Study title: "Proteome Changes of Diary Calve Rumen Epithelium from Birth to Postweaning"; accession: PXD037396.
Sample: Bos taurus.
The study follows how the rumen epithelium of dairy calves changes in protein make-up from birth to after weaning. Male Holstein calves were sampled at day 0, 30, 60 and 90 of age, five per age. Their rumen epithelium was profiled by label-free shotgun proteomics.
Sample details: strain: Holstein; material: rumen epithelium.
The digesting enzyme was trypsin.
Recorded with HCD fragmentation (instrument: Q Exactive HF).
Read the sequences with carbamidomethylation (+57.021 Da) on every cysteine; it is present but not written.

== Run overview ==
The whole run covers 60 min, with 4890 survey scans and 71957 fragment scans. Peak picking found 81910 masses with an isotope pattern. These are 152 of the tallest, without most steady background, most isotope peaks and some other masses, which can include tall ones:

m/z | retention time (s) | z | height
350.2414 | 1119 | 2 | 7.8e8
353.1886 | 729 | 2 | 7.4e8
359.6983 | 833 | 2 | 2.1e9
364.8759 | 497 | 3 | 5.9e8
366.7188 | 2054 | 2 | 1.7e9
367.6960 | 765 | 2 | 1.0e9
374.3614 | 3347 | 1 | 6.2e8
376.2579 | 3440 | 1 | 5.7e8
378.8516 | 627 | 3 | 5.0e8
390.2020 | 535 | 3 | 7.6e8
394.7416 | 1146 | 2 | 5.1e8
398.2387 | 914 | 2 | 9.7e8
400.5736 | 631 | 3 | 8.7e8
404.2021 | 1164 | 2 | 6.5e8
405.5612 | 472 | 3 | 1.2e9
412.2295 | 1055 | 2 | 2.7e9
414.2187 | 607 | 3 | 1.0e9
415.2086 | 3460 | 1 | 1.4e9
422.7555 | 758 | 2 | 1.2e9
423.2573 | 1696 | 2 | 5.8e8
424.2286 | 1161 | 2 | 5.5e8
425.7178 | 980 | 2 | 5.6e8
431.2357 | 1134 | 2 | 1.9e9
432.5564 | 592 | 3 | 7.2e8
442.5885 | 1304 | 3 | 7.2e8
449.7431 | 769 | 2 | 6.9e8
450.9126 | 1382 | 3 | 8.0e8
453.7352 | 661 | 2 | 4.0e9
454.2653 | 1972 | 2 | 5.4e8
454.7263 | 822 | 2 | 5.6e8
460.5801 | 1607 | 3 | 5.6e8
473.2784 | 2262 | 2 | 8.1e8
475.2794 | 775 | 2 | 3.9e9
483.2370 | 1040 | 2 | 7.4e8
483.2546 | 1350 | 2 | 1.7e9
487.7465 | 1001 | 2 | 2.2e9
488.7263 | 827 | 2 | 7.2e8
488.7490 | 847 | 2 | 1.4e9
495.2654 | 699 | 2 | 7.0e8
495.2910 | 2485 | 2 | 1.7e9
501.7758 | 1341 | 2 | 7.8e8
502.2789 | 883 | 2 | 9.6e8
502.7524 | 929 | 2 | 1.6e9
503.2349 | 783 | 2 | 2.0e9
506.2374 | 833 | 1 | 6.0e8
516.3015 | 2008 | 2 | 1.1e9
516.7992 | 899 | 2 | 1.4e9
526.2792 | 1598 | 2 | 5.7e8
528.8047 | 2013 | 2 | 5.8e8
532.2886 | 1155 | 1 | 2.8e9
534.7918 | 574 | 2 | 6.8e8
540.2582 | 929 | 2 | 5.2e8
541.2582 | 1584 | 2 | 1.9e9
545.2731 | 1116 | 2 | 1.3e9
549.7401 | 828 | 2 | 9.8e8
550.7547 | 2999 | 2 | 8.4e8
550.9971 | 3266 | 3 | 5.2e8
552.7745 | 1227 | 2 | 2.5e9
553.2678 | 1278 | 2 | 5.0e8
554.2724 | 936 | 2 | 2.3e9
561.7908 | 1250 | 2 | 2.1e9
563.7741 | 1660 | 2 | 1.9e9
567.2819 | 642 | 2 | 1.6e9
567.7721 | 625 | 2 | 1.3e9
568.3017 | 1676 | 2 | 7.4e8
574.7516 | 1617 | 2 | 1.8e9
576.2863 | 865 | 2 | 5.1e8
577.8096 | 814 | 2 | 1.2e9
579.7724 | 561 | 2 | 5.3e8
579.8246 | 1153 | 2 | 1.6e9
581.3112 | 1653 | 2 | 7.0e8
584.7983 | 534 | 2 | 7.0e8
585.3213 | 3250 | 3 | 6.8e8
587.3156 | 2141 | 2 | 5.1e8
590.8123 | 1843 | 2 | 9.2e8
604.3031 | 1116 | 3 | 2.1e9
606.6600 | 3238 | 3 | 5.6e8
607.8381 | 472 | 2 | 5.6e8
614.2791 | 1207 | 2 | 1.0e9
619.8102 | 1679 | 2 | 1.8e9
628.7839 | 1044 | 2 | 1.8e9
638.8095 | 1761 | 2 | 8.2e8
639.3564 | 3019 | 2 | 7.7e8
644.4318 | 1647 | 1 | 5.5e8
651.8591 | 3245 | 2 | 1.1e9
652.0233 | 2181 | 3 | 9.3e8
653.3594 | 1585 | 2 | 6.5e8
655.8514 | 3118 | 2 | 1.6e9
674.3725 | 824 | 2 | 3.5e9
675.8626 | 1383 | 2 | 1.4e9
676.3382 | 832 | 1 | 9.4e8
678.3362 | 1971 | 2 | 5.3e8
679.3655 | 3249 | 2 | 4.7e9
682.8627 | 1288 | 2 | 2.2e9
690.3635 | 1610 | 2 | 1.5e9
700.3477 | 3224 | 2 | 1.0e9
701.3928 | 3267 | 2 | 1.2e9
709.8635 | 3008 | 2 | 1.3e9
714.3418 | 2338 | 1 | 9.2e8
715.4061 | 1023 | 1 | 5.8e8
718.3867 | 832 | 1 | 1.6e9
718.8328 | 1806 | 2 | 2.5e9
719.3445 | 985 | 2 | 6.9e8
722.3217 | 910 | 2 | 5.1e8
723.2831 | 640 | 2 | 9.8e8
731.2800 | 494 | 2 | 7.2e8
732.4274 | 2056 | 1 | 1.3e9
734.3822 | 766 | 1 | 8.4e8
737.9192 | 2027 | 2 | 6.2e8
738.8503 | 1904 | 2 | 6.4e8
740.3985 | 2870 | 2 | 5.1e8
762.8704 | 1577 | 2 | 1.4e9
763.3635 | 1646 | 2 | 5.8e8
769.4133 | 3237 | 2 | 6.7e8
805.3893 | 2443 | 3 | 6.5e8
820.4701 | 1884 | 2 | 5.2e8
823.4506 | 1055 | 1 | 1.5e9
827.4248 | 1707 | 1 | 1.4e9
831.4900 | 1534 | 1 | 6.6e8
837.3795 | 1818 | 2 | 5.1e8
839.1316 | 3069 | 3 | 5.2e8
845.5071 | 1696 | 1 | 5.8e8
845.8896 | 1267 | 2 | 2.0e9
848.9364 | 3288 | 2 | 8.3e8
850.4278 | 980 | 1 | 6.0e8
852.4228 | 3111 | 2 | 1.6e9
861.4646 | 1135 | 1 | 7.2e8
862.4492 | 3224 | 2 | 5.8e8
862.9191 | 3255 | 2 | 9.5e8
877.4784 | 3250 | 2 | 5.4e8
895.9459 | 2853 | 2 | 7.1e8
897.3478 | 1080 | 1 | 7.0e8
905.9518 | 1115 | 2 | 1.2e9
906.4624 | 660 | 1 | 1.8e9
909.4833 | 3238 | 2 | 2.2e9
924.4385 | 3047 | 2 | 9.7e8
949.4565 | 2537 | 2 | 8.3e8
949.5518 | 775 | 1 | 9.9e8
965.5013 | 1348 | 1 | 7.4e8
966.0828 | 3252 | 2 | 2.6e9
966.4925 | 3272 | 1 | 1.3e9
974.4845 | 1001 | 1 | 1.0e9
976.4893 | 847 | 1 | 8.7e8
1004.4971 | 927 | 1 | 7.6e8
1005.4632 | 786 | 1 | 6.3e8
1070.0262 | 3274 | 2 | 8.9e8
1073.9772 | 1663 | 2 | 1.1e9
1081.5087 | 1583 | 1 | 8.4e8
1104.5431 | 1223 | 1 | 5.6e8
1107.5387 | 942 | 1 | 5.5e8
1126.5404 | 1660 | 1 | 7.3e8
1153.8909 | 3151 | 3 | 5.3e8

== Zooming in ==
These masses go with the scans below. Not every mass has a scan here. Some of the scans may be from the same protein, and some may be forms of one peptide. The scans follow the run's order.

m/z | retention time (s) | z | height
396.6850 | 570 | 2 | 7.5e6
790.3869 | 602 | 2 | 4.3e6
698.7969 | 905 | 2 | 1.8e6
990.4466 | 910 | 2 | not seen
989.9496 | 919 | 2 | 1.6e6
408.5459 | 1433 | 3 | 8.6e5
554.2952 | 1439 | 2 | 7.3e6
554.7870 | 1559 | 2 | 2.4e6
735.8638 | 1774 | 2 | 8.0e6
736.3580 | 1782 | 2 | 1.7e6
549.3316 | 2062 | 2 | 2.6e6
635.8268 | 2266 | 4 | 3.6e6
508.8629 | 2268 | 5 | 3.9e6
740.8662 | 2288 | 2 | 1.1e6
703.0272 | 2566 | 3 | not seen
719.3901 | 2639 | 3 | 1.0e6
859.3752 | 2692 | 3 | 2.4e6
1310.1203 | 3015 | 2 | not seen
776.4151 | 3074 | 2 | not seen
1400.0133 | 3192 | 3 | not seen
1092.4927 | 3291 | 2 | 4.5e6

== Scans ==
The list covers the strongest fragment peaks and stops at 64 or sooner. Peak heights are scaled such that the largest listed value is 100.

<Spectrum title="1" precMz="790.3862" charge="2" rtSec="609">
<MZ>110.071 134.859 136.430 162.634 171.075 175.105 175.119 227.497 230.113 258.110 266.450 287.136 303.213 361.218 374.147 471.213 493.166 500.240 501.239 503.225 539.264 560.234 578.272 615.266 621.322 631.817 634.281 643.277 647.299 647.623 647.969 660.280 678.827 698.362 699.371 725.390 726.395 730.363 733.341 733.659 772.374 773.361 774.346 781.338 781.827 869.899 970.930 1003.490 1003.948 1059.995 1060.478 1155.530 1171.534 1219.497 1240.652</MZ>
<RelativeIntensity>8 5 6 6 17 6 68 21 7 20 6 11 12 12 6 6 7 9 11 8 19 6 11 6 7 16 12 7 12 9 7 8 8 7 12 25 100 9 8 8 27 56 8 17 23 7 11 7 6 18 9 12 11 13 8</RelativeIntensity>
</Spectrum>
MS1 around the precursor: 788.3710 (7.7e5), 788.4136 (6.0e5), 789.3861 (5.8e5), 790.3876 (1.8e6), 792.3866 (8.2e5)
Peak assignments: none made
What it could be: unknown

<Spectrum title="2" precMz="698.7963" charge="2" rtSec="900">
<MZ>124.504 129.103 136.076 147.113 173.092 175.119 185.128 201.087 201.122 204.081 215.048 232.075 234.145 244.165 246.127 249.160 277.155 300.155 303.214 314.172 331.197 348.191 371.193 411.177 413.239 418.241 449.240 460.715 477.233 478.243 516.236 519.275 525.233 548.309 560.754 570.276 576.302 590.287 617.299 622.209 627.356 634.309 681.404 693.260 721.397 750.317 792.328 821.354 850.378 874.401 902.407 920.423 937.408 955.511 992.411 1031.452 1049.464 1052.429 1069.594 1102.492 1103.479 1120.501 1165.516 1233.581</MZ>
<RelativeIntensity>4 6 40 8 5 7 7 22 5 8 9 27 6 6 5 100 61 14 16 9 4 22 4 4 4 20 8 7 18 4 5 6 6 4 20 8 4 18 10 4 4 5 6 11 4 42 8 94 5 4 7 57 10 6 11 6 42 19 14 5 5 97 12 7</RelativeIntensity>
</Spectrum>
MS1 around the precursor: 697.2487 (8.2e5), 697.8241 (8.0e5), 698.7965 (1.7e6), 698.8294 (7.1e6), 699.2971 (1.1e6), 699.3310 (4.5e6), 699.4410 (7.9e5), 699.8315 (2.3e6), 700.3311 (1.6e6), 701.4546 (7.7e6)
Peak assignments:
m/z 147.11: y1+
m/z 234.15: y2+
m/z 519.28: y5+
m/z 634.31: y6+
m/z 850.38: y8+
m/z 937.41: y9+
m/z 1052.43: y10+
m/z 1165.52: y11+
m/z 232.08: b2+
m/z 129.10: y1-H2O+
m/z 204.08: a2+
What it could be:
1. ACIDSSEDGDLSK (confidence 90%)
From: Tripeptidyl-peptidase 2 (TPP2, A5PK39)

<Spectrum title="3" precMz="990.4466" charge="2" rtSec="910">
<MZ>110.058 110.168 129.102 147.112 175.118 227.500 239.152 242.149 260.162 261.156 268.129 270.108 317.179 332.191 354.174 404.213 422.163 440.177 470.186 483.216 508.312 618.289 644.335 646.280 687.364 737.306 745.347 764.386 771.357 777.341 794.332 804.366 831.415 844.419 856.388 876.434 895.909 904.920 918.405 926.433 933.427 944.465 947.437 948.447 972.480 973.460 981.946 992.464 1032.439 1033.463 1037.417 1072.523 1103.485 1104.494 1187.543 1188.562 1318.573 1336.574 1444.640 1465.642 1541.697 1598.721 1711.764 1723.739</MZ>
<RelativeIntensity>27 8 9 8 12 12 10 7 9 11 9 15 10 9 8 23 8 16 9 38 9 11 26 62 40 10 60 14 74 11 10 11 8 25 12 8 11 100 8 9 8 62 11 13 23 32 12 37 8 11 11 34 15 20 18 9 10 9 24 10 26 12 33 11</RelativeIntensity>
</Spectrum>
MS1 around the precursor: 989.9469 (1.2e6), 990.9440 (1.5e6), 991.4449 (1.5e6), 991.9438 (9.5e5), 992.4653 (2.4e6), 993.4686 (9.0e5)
Peak assignments:
m/z 147.11: y1+
m/z 261.16: y2+
m/z 332.19: y3+
m/z 644.34: y6+
m/z 804.37: y7+
m/z 918.41: y8+
m/z 1032.44: y9+
m/z 1103.49: y10+
m/z 777.34: b6+
m/z 947.44: b8+
m/z 129.10: y1-H2O+
m/z 239.15: b2-H2O+
m/z 948.45: b8+ 13C
m/z 1104.49: y10+ 13C
What it could be:
1. KQEEFDVANNCPSQANK via the M+1 peak (confidence 50%)
2. KQEEFDVAN[+0.9840]NCPSQANK (confidence 25%)
3. anything else (confidence 25%)
From: Tripeptidyl-peptidase 2 (TPP2, A5PK39), if the peptide is right

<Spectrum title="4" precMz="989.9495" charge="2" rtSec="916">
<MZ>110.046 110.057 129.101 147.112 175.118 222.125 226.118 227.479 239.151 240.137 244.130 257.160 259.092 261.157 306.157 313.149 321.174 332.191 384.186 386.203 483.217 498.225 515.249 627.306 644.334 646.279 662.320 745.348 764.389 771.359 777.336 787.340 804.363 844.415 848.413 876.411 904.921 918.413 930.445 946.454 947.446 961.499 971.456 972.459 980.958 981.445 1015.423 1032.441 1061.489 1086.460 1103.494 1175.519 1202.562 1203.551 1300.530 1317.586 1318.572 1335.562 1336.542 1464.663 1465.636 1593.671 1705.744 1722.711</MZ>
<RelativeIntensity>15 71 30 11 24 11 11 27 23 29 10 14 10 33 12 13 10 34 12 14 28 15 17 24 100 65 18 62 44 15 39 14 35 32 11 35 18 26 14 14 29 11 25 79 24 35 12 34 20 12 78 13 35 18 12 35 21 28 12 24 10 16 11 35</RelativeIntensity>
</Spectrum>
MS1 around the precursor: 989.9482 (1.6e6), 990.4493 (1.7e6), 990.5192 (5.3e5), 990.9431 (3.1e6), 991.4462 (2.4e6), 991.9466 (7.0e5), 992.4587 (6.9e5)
Peak assignments:
m/z 147.11: y1+
m/z 261.16: y2+
m/z 332.19: y3+
m/z 644.33: y6+
m/z 804.36: y7+
m/z 918.41: y8+
m/z 1032.44: y9+
m/z 1103.49: y10+
m/z 1202.56: y11+
m/z 1317.59: y12+
m/z 1464.66: y13+
m/z 1593.67: y14+
m/z 1722.71: y15+
m/z 257.16: b2+
m/z 386.20: b3+
m/z 515.25: b4+
m/z 662.32: b5+
m/z 777.34: b6+
m/z 876.41: b7+
m/z 947.45: b8+
m/z 1061.49: b9+
m/z 1175.52: b10+
m/z 1335.56: b11+
m/z 129.10: y1-H2O+
m/z 244.13: y2-NH3+
m/z 627.31: y6-NH3+
m/z 787.34: y7-NH3+
m/z 1015.42: y9-NH3+
m/z 1086.46: y10-NH3+
m/z 1705.74: y15-NH3+
m/z 239.15: b2-H2O+
m/z 240.14: b2-NH3+
m/z 498.23: b4-NH3+
m/z 848.41: a7+
m/z 980.96: prec-H2O++
m/z 981.45: prec-NH3++
m/z 259.09: internal-EE
m/z 313.15: internal-PSQ
m/z 384.19: internal-PSQA
What it could be:
1. KQEEFDVANNCPSQANK (confidence 99%)
From: Tripeptidyl-peptidase 2 (TPP2, A5PK39)

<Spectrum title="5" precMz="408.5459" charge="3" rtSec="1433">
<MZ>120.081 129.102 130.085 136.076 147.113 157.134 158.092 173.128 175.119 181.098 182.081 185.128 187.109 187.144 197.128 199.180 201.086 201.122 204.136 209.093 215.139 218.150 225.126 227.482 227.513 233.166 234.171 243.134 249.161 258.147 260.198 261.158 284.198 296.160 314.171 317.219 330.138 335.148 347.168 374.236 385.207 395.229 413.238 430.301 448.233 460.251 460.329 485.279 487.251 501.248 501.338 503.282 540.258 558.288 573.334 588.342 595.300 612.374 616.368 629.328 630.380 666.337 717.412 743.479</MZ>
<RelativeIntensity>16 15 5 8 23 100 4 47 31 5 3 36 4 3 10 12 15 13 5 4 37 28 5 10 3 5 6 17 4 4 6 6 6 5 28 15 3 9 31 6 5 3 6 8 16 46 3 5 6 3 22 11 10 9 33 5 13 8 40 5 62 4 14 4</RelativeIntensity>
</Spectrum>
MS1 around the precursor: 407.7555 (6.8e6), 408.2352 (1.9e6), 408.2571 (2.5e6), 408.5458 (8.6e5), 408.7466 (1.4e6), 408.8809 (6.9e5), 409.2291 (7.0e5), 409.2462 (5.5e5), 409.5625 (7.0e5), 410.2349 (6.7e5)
Peak assignments:
m/z 175.12: y1+
m/z 335.15: y2+
m/z 448.23: y3+
m/z 595.30: y4+
m/z 666.34: y5+
m/z 258.15: b2+
m/z 487.25: b5+
m/z 558.29: b6+
m/z 629.33: b7+
m/z 158.09: y1-NH3+
m/z 120.08: imm(F)
What it could be:
1. KETGAAAFLCR (confidence 90%)
From: Tripeptidyl-peptidase 2 (TPP2, A5PK39)
Another precursor seems to contribute: ALEALVAK (2+, m/z 407.76): y1+ 147.11, b2+ 185.13, y2+ 218.15, b3+ 314.17, y3+ 317.22, b4+ 385.21, y4+ 430.30, y5+ 501.34, y6+ 630.38

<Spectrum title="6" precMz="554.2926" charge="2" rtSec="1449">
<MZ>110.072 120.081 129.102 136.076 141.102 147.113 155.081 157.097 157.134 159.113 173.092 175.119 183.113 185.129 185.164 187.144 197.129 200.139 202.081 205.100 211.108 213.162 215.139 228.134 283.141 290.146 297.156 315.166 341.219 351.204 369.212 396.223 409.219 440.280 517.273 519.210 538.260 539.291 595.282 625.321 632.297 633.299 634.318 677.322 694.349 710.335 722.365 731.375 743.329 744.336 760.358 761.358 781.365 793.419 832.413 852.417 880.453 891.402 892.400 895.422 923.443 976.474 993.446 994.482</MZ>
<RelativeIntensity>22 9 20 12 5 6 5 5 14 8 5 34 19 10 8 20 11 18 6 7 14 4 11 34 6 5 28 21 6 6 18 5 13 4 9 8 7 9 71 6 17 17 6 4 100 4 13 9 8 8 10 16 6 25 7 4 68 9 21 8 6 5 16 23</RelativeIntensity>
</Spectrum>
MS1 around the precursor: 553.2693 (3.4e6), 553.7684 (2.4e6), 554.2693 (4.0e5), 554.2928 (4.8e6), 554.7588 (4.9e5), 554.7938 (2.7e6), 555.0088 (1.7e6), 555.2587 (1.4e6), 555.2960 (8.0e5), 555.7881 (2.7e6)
Peak assignments:
m/z 175.12: y1+
m/z 409.22: y3+
m/z 538.26: y4+
m/z 595.28: y5+
m/z 694.35: y6+
m/z 793.42: y7+
m/z 880.45: y8+
m/z 228.13: b2+
m/z 315.17: b3+
m/z 677.32: y6-NH3+
m/z 211.11: b2-NH3+
m/z 297.16: b3-H2O+
m/z 396.22: b4-H2O+
m/z 200.14: a2+
m/z 129.10: internal-VG-CO
m/z 157.10: internal-VG
m/z 202.08: internal-NS
m/z 136.08: imm(Y)
What it could be:
1. LNSVVGEYAR (confidence 99%)
From: Isoamyl acetate-hydrolyzing esterase 1 homolog (IAH1, Q3SZ16)

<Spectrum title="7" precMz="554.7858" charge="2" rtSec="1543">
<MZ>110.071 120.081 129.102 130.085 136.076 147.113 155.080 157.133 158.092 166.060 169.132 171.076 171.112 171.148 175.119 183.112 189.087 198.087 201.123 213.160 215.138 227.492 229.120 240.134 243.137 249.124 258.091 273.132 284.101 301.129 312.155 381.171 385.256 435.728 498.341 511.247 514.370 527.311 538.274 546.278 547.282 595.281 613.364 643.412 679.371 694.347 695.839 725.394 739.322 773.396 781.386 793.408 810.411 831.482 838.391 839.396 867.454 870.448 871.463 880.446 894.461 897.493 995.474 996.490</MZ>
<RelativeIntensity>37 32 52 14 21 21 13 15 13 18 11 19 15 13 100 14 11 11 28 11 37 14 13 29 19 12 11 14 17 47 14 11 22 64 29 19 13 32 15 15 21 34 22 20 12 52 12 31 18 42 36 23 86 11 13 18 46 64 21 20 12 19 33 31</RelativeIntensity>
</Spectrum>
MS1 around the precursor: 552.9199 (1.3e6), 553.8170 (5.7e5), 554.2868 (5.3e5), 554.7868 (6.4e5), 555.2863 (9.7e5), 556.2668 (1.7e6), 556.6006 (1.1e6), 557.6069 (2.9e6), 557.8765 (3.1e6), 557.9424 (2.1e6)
Against scan 6, the neutral mass is about 0.99 Da heavier. Shared peaks include scan 6's y1+, y5+, y6+, y7+ and y8+. Shifted by that mass: that scan's b2+ to 229.12.
Peak assignments:
m/z 175.12: y1+
m/z 595.28: y5+
m/z 694.35: y6+
m/z 793.41: y7+
m/z 880.45: y8+
m/z 995.47: y9+
m/z 229.12: b2+
m/z 158.09: y1-NH3+
m/z 201.12: a2+
m/z 546.28: prec-NH3++
m/z 136.08: imm(Y)
What it could be:
1. LN[+0.9840]SVVGEYAR (confidence 99%)
From: Isoamyl acetate-hydrolyzing esterase 1 homolog (IAH1, Q3SZ16)

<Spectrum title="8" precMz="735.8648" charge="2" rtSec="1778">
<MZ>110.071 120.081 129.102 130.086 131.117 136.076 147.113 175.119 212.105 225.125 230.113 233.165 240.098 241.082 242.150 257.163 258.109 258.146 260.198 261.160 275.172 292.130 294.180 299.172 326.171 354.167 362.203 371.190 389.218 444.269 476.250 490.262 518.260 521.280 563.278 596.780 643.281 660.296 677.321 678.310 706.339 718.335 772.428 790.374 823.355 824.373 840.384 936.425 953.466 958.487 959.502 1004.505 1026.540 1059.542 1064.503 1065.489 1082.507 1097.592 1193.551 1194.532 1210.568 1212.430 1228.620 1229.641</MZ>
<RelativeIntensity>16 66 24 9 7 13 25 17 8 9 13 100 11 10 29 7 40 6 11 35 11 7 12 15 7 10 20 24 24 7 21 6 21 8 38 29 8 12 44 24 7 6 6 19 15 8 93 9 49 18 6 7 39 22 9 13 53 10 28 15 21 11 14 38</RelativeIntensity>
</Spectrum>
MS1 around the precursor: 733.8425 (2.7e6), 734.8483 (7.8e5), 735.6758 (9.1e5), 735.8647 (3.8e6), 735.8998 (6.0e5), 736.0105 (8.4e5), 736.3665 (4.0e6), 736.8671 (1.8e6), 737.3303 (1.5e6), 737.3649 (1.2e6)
Peak assignments:
m/z 147.11: y1+
m/z 275.17: y2+
m/z 362.20: y3+
m/z 476.25: y4+
m/z 563.28: y5+
m/z 677.32: y6+
m/z 840.38: y7+
m/z 953.47: y8+
m/z 1082.51: y9+
m/z 1210.57: y10+
m/z 261.16: b2+
m/z 389.22: b3+
m/z 518.26: b4+
m/z 129.10: y1-H2O+
m/z 130.09: y1-NH3+
m/z 257.16: y2-H2O+
m/z 258.15: y2-NH3+
m/z 660.30: y6-NH3+
m/z 823.36: y7-NH3+
m/z 1064.50: y9-H2O+
m/z 1065.49: y9-NH3+
m/z 1193.55: y10-NH3+
m/z 596.78: y10-H2O++
m/z 233.17: a2+
m/z 490.26: a4+
m/z 230.11: internal-QE-CO
m/z 240.10: internal-QE-H2O
m/z 258.11: internal-QE
m/z 371.19: internal-LQE
m/z 120.08: imm(F)
m/z 136.08: imm(Y)
What it could be:
1. FLQEIYNSNSQK (confidence 99%)
From: a variant or close relative of Fibrinogen gamma-B chain (FGG, P12799)
Another precursor seems to contribute: IQGLTGEQAEAVVR (2+, m/z 735.90): y1+ 175.12, b2+ 242.15, b3+ 299.17, y7+ 772.43, y10+ 1059.54, y12+ 1229.64

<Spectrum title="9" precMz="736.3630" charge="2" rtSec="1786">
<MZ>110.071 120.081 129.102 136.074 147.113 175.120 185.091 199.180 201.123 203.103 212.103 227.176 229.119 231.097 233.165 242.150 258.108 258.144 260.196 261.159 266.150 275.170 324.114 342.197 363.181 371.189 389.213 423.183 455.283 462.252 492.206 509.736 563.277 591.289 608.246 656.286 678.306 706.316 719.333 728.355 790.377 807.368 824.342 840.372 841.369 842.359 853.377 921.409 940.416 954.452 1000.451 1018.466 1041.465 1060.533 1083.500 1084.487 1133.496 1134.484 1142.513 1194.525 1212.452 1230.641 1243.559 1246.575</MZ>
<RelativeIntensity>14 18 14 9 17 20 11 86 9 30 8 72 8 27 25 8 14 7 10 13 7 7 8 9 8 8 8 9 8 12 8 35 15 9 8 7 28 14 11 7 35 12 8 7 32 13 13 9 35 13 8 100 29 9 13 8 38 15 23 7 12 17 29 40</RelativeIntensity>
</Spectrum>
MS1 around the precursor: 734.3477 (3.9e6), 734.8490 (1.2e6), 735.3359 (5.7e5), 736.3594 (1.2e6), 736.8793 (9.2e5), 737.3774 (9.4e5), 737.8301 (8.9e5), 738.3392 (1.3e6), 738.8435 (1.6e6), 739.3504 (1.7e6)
Relative to scan 8, the neutral mass is about 1.00 Da heavier. Shared peaks include that scan's b2+, b3+, y1+, y2+ and y5+. Moved by the same mass: that scan's y6+ to 678.31, y7+ to 841.37, y8+ to 954.45, y9+ to 1083.50.
Peak assignments:
m/z 147.11: y1+
m/z 275.17: y2+
m/z 563.28: y5+
m/z 678.31: y6+
m/z 841.37: y7+
m/z 954.45: y8+
m/z 1083.50: y9+
m/z 261.16: b2+
m/z 389.21: b3+
m/z 129.10: y1-H2O+
m/z 258.14: y2-NH3+
m/z 824.34: y7-NH3+
m/z 1194.53: y10-NH3+
m/z 233.17: a2+
m/z 120.08: imm(F)
m/z 136.07: imm(Y)
What it could be:
1. FLQEIYN[+0.9840]SNSQK (confidence 85%)
2. anything else (confidence 15%)
From: a variant or close relative of Fibrinogen gamma-B chain (FGG, P12799)

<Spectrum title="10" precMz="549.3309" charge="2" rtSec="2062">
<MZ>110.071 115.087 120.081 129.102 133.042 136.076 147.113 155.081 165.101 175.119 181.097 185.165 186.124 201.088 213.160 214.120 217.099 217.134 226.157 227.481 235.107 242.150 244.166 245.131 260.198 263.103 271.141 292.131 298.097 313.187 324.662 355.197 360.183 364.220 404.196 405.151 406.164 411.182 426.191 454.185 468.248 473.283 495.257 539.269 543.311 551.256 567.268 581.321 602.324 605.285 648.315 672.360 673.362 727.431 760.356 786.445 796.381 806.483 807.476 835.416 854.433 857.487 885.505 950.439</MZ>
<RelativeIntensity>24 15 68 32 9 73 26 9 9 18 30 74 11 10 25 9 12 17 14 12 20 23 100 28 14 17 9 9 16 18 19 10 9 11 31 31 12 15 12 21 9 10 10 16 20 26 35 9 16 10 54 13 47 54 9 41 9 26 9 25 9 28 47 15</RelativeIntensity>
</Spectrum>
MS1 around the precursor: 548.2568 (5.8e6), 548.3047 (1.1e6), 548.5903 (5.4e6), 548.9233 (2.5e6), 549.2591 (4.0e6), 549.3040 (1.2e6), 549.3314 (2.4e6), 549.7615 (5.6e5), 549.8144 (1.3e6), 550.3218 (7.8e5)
Peak assignments:
m/z 147.11: y1+
m/z 260.20: y2+
m/z 727.43: y7+
m/z 364.22: y7++
m/z 885.51: y9+
m/z 213.16: b2+
m/z 129.10: y1-H2O+
m/z 185.17: a2+
What it could be:
1. LVGTPGAELLK (confidence 90%)
From: Mitogen-activated protein kinase 14 (MAPK14, A0A3Q1LTT9)
Another precursor seems to contribute: GALALAEAVQR (2+, m/z 549.82): y1+ 175.12, b3+ 242.15, b4+ 313.19, y4+ 473.28, y5+ 602.32, y6+ 673.36, y7+ 786.45, y8+ 857.49

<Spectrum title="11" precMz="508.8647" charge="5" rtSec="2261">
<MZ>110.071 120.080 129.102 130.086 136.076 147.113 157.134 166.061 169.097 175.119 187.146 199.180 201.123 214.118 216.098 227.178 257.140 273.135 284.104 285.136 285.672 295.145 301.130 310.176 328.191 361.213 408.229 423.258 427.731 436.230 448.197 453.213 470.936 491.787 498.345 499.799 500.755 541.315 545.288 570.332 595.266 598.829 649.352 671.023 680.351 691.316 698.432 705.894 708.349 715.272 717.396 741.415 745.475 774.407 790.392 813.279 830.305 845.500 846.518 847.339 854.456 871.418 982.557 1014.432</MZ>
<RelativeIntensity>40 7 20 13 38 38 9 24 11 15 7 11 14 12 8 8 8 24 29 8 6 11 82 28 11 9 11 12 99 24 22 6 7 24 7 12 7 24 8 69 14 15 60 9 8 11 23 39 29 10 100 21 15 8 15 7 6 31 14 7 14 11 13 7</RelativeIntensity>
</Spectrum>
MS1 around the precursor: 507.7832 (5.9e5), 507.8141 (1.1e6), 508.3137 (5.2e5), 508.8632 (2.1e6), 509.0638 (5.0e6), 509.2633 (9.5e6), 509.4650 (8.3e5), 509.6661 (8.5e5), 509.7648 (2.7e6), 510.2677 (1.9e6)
Peak assignments:
m/z 175.12: y1+
m/z 570.33: y5+
m/z 285.67: y5++
m/z 698.43: y6+
m/z 845.50: y7+
m/z 423.26: y7++
m/z 982.56: y8+
m/z 491.79: y8++
m/z 328.19: y8+++
m/z 541.32: y9++
m/z 361.21: y9+++
m/z 598.83: y10++
m/z 649.35: y11++
m/z 705.89: y12++
m/z 470.94: y12+++
m/z 741.42: y13++
m/z 214.12: b2+
m/z 110.07: imm(H)
m/z 120.08: imm(F)
m/z 136.08: imm(Y)
What it could be:
1. VNESTHYDLALTDVHFKPGQIR (confidence 99%)
From: Tripeptidyl-peptidase 2 (TPP2, A5PK39)

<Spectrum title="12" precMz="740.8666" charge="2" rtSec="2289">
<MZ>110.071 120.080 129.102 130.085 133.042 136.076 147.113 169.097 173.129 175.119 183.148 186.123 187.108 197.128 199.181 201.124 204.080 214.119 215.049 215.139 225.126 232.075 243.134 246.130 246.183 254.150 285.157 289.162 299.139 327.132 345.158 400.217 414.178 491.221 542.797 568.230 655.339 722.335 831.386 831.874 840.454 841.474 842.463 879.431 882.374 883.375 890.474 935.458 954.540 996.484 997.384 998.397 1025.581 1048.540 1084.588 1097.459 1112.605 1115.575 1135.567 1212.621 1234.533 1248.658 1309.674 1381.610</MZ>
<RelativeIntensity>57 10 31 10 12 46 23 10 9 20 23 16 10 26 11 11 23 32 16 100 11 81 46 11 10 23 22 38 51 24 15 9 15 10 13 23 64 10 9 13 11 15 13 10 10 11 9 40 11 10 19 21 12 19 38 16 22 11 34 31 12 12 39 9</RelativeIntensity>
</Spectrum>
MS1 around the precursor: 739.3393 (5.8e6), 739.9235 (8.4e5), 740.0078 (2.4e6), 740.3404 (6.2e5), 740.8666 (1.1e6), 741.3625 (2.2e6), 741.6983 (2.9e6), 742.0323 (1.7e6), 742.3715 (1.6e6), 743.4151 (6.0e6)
Peak assignments: none made
What it could be: no reliable match

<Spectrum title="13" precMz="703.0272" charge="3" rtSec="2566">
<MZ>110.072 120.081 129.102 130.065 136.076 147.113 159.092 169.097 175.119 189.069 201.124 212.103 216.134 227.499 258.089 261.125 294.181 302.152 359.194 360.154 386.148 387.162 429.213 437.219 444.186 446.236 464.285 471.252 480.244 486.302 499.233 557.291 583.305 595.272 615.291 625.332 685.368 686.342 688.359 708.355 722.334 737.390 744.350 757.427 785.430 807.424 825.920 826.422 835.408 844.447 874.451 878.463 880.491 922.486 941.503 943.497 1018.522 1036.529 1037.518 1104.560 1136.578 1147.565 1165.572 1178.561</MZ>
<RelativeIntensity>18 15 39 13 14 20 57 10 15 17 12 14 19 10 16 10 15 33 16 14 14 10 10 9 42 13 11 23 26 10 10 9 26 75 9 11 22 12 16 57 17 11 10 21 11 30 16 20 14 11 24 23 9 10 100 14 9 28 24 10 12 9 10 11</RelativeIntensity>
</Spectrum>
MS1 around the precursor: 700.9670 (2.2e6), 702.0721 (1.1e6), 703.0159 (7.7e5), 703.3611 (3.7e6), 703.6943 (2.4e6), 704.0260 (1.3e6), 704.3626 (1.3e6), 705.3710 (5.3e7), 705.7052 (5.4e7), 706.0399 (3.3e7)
Peak assignments:
m/z 147.11: y1+
m/z 486.30: y4+
m/z 785.43: y7+
m/z 922.49: y8+
m/z 1037.52: y9+
m/z 1136.58: y10+
m/z 625.33: y11++
m/z 825.92: y14++
m/z 874.45: y15++
m/z 583.31: y15+++
m/z 360.15: b3+
m/z 129.10: y1-H2O+
m/z 737.39: y13-NH3++
m/z 110.07: imm(H)
m/z 120.08: imm(F)
m/z 826.42: y14++ 13C
What it could be:
1. [-17.0265]-QFTPCQLLVDHANNPNKK (confidence 90%)
From: Trifunctional enzyme subunit alpha, mitochondrial (HADHA, Q3SZ00)

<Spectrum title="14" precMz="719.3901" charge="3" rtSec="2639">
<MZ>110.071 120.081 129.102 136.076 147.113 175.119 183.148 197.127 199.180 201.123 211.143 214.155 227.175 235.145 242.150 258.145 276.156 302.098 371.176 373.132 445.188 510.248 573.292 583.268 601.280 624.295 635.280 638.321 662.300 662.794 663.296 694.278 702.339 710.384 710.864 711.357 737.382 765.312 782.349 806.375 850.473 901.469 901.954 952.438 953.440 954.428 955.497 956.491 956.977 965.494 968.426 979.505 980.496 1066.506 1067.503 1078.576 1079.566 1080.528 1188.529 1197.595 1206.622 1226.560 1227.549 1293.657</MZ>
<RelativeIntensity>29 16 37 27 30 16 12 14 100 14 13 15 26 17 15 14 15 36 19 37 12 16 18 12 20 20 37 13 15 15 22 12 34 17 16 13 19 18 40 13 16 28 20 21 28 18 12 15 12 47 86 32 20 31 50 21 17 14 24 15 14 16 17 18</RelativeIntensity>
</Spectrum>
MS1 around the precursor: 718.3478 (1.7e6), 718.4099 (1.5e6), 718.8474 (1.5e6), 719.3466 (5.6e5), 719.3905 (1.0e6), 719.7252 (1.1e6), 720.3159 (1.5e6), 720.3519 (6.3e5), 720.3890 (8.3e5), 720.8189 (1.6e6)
Peak assignments:
m/z 147.11: y1+
m/z 276.16: y2+
m/z 510.25: y4+
m/z 624.30: y5+
m/z 737.38: y6+
m/z 850.47: y7+
m/z 979.51: y8+
m/z 1206.62: y10+
m/z 1293.66: y11+
m/z 901.47: y15++
m/z 965.49: y16++
m/z 227.18: b2+
m/z 1078.58: b9+
m/z 710.38: b12++
m/z 129.10: y1-H2O+
m/z 258.15: y2-H2O+
m/z 638.32: y11-H2O++
m/z 956.49: y16-H2O++
m/z 956.98: y16-NH3++
m/z 199.18: a2+
m/z 110.07: imm(H)
m/z 120.08: imm(F)
What it could be:
1. LIKEELHSQVELLNSFEK (confidence 99%)
From: Tripeptidyl-peptidase 2 (TPP2, A5PK39)
Another precursor seems to contribute: DGEAVWFGCDVGK (2+, m/z 720.31): b3+ 302.10, b4+ 373.13, y6+ 635.28, y7+ 782.35, y8+ 968.43

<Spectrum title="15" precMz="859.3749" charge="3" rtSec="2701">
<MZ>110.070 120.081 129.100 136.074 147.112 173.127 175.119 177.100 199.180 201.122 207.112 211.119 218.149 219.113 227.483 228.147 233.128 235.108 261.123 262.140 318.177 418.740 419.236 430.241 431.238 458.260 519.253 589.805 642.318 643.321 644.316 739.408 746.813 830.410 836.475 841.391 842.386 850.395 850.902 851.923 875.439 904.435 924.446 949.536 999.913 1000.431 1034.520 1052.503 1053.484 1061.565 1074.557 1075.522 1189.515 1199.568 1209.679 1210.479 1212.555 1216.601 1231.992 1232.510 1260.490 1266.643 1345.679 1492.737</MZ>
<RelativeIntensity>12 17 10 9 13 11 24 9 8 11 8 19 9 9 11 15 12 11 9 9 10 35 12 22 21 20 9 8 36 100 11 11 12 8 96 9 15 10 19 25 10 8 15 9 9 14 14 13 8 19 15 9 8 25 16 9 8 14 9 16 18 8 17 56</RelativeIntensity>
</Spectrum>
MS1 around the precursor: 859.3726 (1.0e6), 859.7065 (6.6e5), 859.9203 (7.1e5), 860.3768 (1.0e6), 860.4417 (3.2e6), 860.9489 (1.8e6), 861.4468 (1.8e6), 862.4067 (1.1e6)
Peak assignments:
m/z 175.12: y1+
m/z 739.41: y7+
m/z 836.48: y8+
m/z 418.74: y8++
m/z 1209.68: y11+
m/z 1231.99: y21++
m/z 201.12: b2+
m/z 173.13: a2+
m/z 110.07: imm(H)
m/z 120.08: imm(F)
m/z 136.07: imm(Y)
What it could be:
1. ISDDFGECCCTPYLPGGLHSLR + a sodium ion in place of a proton (+21.982 Da) (site open) (confidence 40%)
2. anything else (confidence 60%)
From: Cornifelin (CNFN, Q0VBW2), if the peptide is right

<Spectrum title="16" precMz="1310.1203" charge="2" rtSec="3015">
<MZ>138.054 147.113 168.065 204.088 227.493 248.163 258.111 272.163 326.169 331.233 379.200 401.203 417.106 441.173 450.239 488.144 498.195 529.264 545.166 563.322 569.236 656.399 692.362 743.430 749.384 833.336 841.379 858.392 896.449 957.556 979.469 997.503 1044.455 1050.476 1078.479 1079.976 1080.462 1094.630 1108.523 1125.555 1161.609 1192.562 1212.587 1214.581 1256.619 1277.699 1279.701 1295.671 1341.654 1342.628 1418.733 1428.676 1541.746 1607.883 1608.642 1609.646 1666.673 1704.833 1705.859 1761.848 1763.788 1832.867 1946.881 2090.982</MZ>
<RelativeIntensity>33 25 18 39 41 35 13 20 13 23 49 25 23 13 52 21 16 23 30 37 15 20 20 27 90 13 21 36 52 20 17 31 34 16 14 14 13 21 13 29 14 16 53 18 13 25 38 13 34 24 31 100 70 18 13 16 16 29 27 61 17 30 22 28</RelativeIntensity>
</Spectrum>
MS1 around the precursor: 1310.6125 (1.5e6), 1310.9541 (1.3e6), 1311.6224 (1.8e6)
Peak assignments:
m/z 147.11: y1+
m/z 248.16: y2+
m/z 379.20: y3+
m/z 450.24: y4+
m/z 563.32: y5+
m/z 692.36: y6+
m/z 749.38: y7+
m/z 896.45: y8+
m/z 997.50: y9+
m/z 1125.56: y10+
m/z 1212.59: y11+
m/z 1341.65: y12+
m/z 1428.68: y13+
m/z 1541.75: y14+
m/z 1704.83: y15+
m/z 1761.85: y16+
m/z 1832.87: y17+
m/z 1946.88: y18+
m/z 2090.98: y20+
m/z 272.16: b3+
m/z 401.20: b4+
m/z 529.26: b5+
m/z 858.39: b9+
m/z 1078.48: b11+
m/z 1108.52: y10-NH3+
m/z 841.38: b9-NH3+
m/z 258.11: internal-EQ
What it could be:
1. TGIEQGSNAGYLSESQTFGELAMTK (confidence 99%)
From: Trifunctional enzyme subunit alpha, mitochondrial (HADHA, Q3SZ00)

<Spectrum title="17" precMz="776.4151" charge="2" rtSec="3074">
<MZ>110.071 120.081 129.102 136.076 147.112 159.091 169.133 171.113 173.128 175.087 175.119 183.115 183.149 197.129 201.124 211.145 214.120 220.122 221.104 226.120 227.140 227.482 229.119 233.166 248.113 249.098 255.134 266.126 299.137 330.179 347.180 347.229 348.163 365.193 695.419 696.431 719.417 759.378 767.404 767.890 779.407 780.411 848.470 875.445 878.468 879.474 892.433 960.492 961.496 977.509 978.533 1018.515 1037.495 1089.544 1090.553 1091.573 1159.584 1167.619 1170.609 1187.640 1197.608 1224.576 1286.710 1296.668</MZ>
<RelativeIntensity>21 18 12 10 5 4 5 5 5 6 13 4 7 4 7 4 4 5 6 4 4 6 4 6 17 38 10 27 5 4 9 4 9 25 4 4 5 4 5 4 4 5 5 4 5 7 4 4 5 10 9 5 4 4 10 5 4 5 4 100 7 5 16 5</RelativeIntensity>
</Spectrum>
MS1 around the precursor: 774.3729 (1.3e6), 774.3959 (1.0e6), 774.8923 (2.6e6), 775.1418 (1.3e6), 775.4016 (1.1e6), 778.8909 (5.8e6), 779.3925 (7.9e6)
Peak assignments:
m/z 175.12: y1+
m/z 719.42: y6+
m/z 848.47: y7+
m/z 977.51: y8+
m/z 1187.64: y10+
m/z 1286.71: y11+
m/z 266.13: b2+
m/z 365.19: b3+
m/z 960.49: y8-NH3+
m/z 1170.61: y10-NH3+
m/z 248.11: b2-H2O+
m/z 249.10: b2-NH3+
m/z 347.18: b3-H2O+
m/z 348.16: b3-NH3+
m/z 767.40: prec-H2O++
m/z 169.13: internal-VP-CO
m/z 171.11: internal-VA
m/z 183.15: internal-PL-CO
m/z 197.13: internal-VP
m/z 211.15: internal-PL
m/z 110.07: imm(H)
m/z 120.08: imm(F)
What it could be:
1. QHVPLEEFVANLR (confidence 99%)
From: Isoamyl acetate-hydrolyzing esterase 1 homolog (IAH1, Q3SZ16)

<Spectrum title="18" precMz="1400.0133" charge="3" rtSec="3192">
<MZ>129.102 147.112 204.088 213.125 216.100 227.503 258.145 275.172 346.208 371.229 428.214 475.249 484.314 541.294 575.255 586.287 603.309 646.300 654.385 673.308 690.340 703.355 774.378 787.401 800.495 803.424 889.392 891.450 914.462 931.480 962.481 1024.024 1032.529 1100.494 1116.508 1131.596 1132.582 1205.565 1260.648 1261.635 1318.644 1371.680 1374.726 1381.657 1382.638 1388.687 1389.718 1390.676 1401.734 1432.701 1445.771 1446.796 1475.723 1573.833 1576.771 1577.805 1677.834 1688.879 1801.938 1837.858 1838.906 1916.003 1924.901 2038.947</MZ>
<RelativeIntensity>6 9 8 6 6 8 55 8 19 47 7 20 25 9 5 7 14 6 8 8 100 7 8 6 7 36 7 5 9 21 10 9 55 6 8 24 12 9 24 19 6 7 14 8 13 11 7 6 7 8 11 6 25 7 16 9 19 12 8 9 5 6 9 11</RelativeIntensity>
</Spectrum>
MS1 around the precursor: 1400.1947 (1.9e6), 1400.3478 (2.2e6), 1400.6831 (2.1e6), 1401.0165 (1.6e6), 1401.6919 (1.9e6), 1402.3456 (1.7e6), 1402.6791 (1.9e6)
Peak assignments:
m/z 147.11: y1+
m/z 275.17: y2+
m/z 346.21: y3+
m/z 475.25: y4+
m/z 603.31: y5+
m/z 690.34: y6+
m/z 803.42: y7+
m/z 931.48: y8+
m/z 1032.53: y9+
m/z 1131.60: y10+
m/z 1260.65: y11+
m/z 1388.69: y12+
m/z 1475.72: y13+
m/z 1576.77: y14+
m/z 1677.83: y15+
m/z 1837.86: y16+
m/z 1924.90: y17+
m/z 2038.95: y18+
m/z 258.15: b3+
m/z 371.23: b4+
m/z 484.31: b5+
m/z 800.50: b8+
m/z 1374.73: b13+
m/z 1445.77: b14+
m/z 1573.83: b16+
m/z 1688.88: b17+
m/z 1801.94: b18+
m/z 1916.00: b19+
m/z 1024.02: b20++
m/z 129.10: y1-H2O+
m/z 586.29: y5-NH3+
m/z 673.31: y6-NH3+
m/z 914.46: y8-NH3+
m/z 1371.68: y12-NH3+
m/z 654.39: b7-H2O+
m/z 216.10: internal-SQ
m/z 646.30: internal-PGCFIA
What it could be:
1. SAVLISTKPGCFIAGADLNMLNSCTTSQEVTQISQEAQK (confidence 99%)
From: Trifunctional enzyme subunit alpha, mitochondrial (HADHA, Q3SZ00)

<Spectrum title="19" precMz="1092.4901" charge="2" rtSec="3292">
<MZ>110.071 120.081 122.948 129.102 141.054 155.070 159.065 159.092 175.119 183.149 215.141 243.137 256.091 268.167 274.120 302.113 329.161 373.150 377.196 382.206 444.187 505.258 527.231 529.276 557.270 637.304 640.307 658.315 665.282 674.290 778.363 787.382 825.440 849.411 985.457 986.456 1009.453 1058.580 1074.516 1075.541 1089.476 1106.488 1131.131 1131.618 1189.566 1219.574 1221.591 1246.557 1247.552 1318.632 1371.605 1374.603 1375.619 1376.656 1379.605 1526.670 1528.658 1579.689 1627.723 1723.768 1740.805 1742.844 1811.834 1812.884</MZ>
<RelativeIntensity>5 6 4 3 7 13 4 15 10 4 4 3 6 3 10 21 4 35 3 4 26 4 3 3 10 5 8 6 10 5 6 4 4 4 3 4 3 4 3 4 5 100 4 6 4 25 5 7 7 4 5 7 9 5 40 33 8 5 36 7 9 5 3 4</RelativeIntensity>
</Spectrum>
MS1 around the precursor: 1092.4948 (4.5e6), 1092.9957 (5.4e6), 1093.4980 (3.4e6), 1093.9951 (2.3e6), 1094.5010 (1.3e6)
Peak assignments:
m/z 175.12: y1+
m/z 377.20: y3+
m/z 505.26: y4+
m/z 665.28: y5+
m/z 778.36: y6+
m/z 849.41: y7+
m/z 1106.49: y9+
m/z 1219.57: y10+
m/z 1379.61: y11+
m/z 1526.67: y12+
m/z 1627.72: y13+
m/z 1740.81: y14+
m/z 1811.83: y15+
m/z 302.11: b2+
m/z 373.15: b3+
m/z 444.19: b4+
m/z 557.27: b5+
m/z 658.32: b6+
m/z 1089.48: y9-NH3+
m/z 1723.77: y14-NH3+
m/z 640.31: b6-H2O+
m/z 787.38: b7-H2O+
m/z 274.12: a2+
m/z 529.28: a5+
m/z 215.14: internal-LT
m/z 329.16: internal-WAA
m/z 120.08: imm(F)
m/z 159.09: imm(W)
What it could be:
1. DWAALTFCLPCALCQMAR (confidence 99%)
From: Cornifelin (CNFN, Q0VBW2)

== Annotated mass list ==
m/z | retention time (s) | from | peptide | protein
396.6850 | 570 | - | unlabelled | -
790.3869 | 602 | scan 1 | unlabelled | -
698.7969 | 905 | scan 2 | ACIDSSEDGDLSK | TPP2
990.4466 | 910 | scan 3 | KQEEFDVANNCPSQANK via the M+1 peak (uncertain) | TPP2, if the peptide is right
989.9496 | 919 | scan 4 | KQEEFDVANNCPSQANK | TPP2
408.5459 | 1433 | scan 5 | KETGAAAFLCR | TPP2
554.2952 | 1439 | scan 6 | LNSVVGEYAR | IAH1
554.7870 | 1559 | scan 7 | LN[+0.9840]SVVGEYAR | IAH1
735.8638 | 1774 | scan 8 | FLQEIYNSNSQK | a variant or close relative of FGG
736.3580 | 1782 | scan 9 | FLQEIYN[+0.9840]SNSQK | a variant or close relative of FGG
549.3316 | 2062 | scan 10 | LVGTPGAELLK | MAPK14
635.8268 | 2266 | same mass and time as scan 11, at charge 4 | VNESTHYDLALTDVHFKPGQIR | TPP2
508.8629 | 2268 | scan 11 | VNESTHYDLALTDVHFKPGQIR | TPP2
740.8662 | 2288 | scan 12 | unlabelled | -
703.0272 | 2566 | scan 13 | [-17.0265]-QFTPCQLLVDHANNPNKK | HADHA
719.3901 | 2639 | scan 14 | LIKEELHSQVELLNSFEK | TPP2
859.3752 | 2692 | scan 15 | ISDDFGECCCTPYLPGGLHSLR and a sodium ion in place of a proton (+21.982 Da), position not fixed by the fragments (only a guess) | CNFN, if the peptide is right
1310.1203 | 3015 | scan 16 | TGIEQGSNAGYLSESQTFGELAMTK | HADHA
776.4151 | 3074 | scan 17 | QHVPLEEFVANLR | IAH1
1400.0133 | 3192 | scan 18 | SAVLISTKPGCFIAGADLNMLNSCTTSQEVTQISQEAQK | HADHA
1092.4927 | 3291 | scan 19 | DWAALTFCLPCALCQMAR | CNFN

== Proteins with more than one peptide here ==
- Scans 2, 4, 5, 11 and 14: 5 peptides of Tripeptidyl-peptidase 2 (TPP2, A5PK39). These scans cover residues 19-29, 152-186, 208-220 and 639-660 of its 1249 residues. Scan 3 may belong here too.
- Scans 6, 7 and 17: 2 peptides of Isoamyl acetate-hydrolyzing esterase 1 homolog (IAH1, Q3SZ16). These scans cover residues 100-112 and 155-164 of its 249 residues.
- Scans 13, 16 and 18: 3 peptides of Trifunctional enzyme subunit alpha, mitochondrial (HADHA, Q3SZ00). These scans cover residues 87-125, 310-334 and 743-760 of its 763 residues.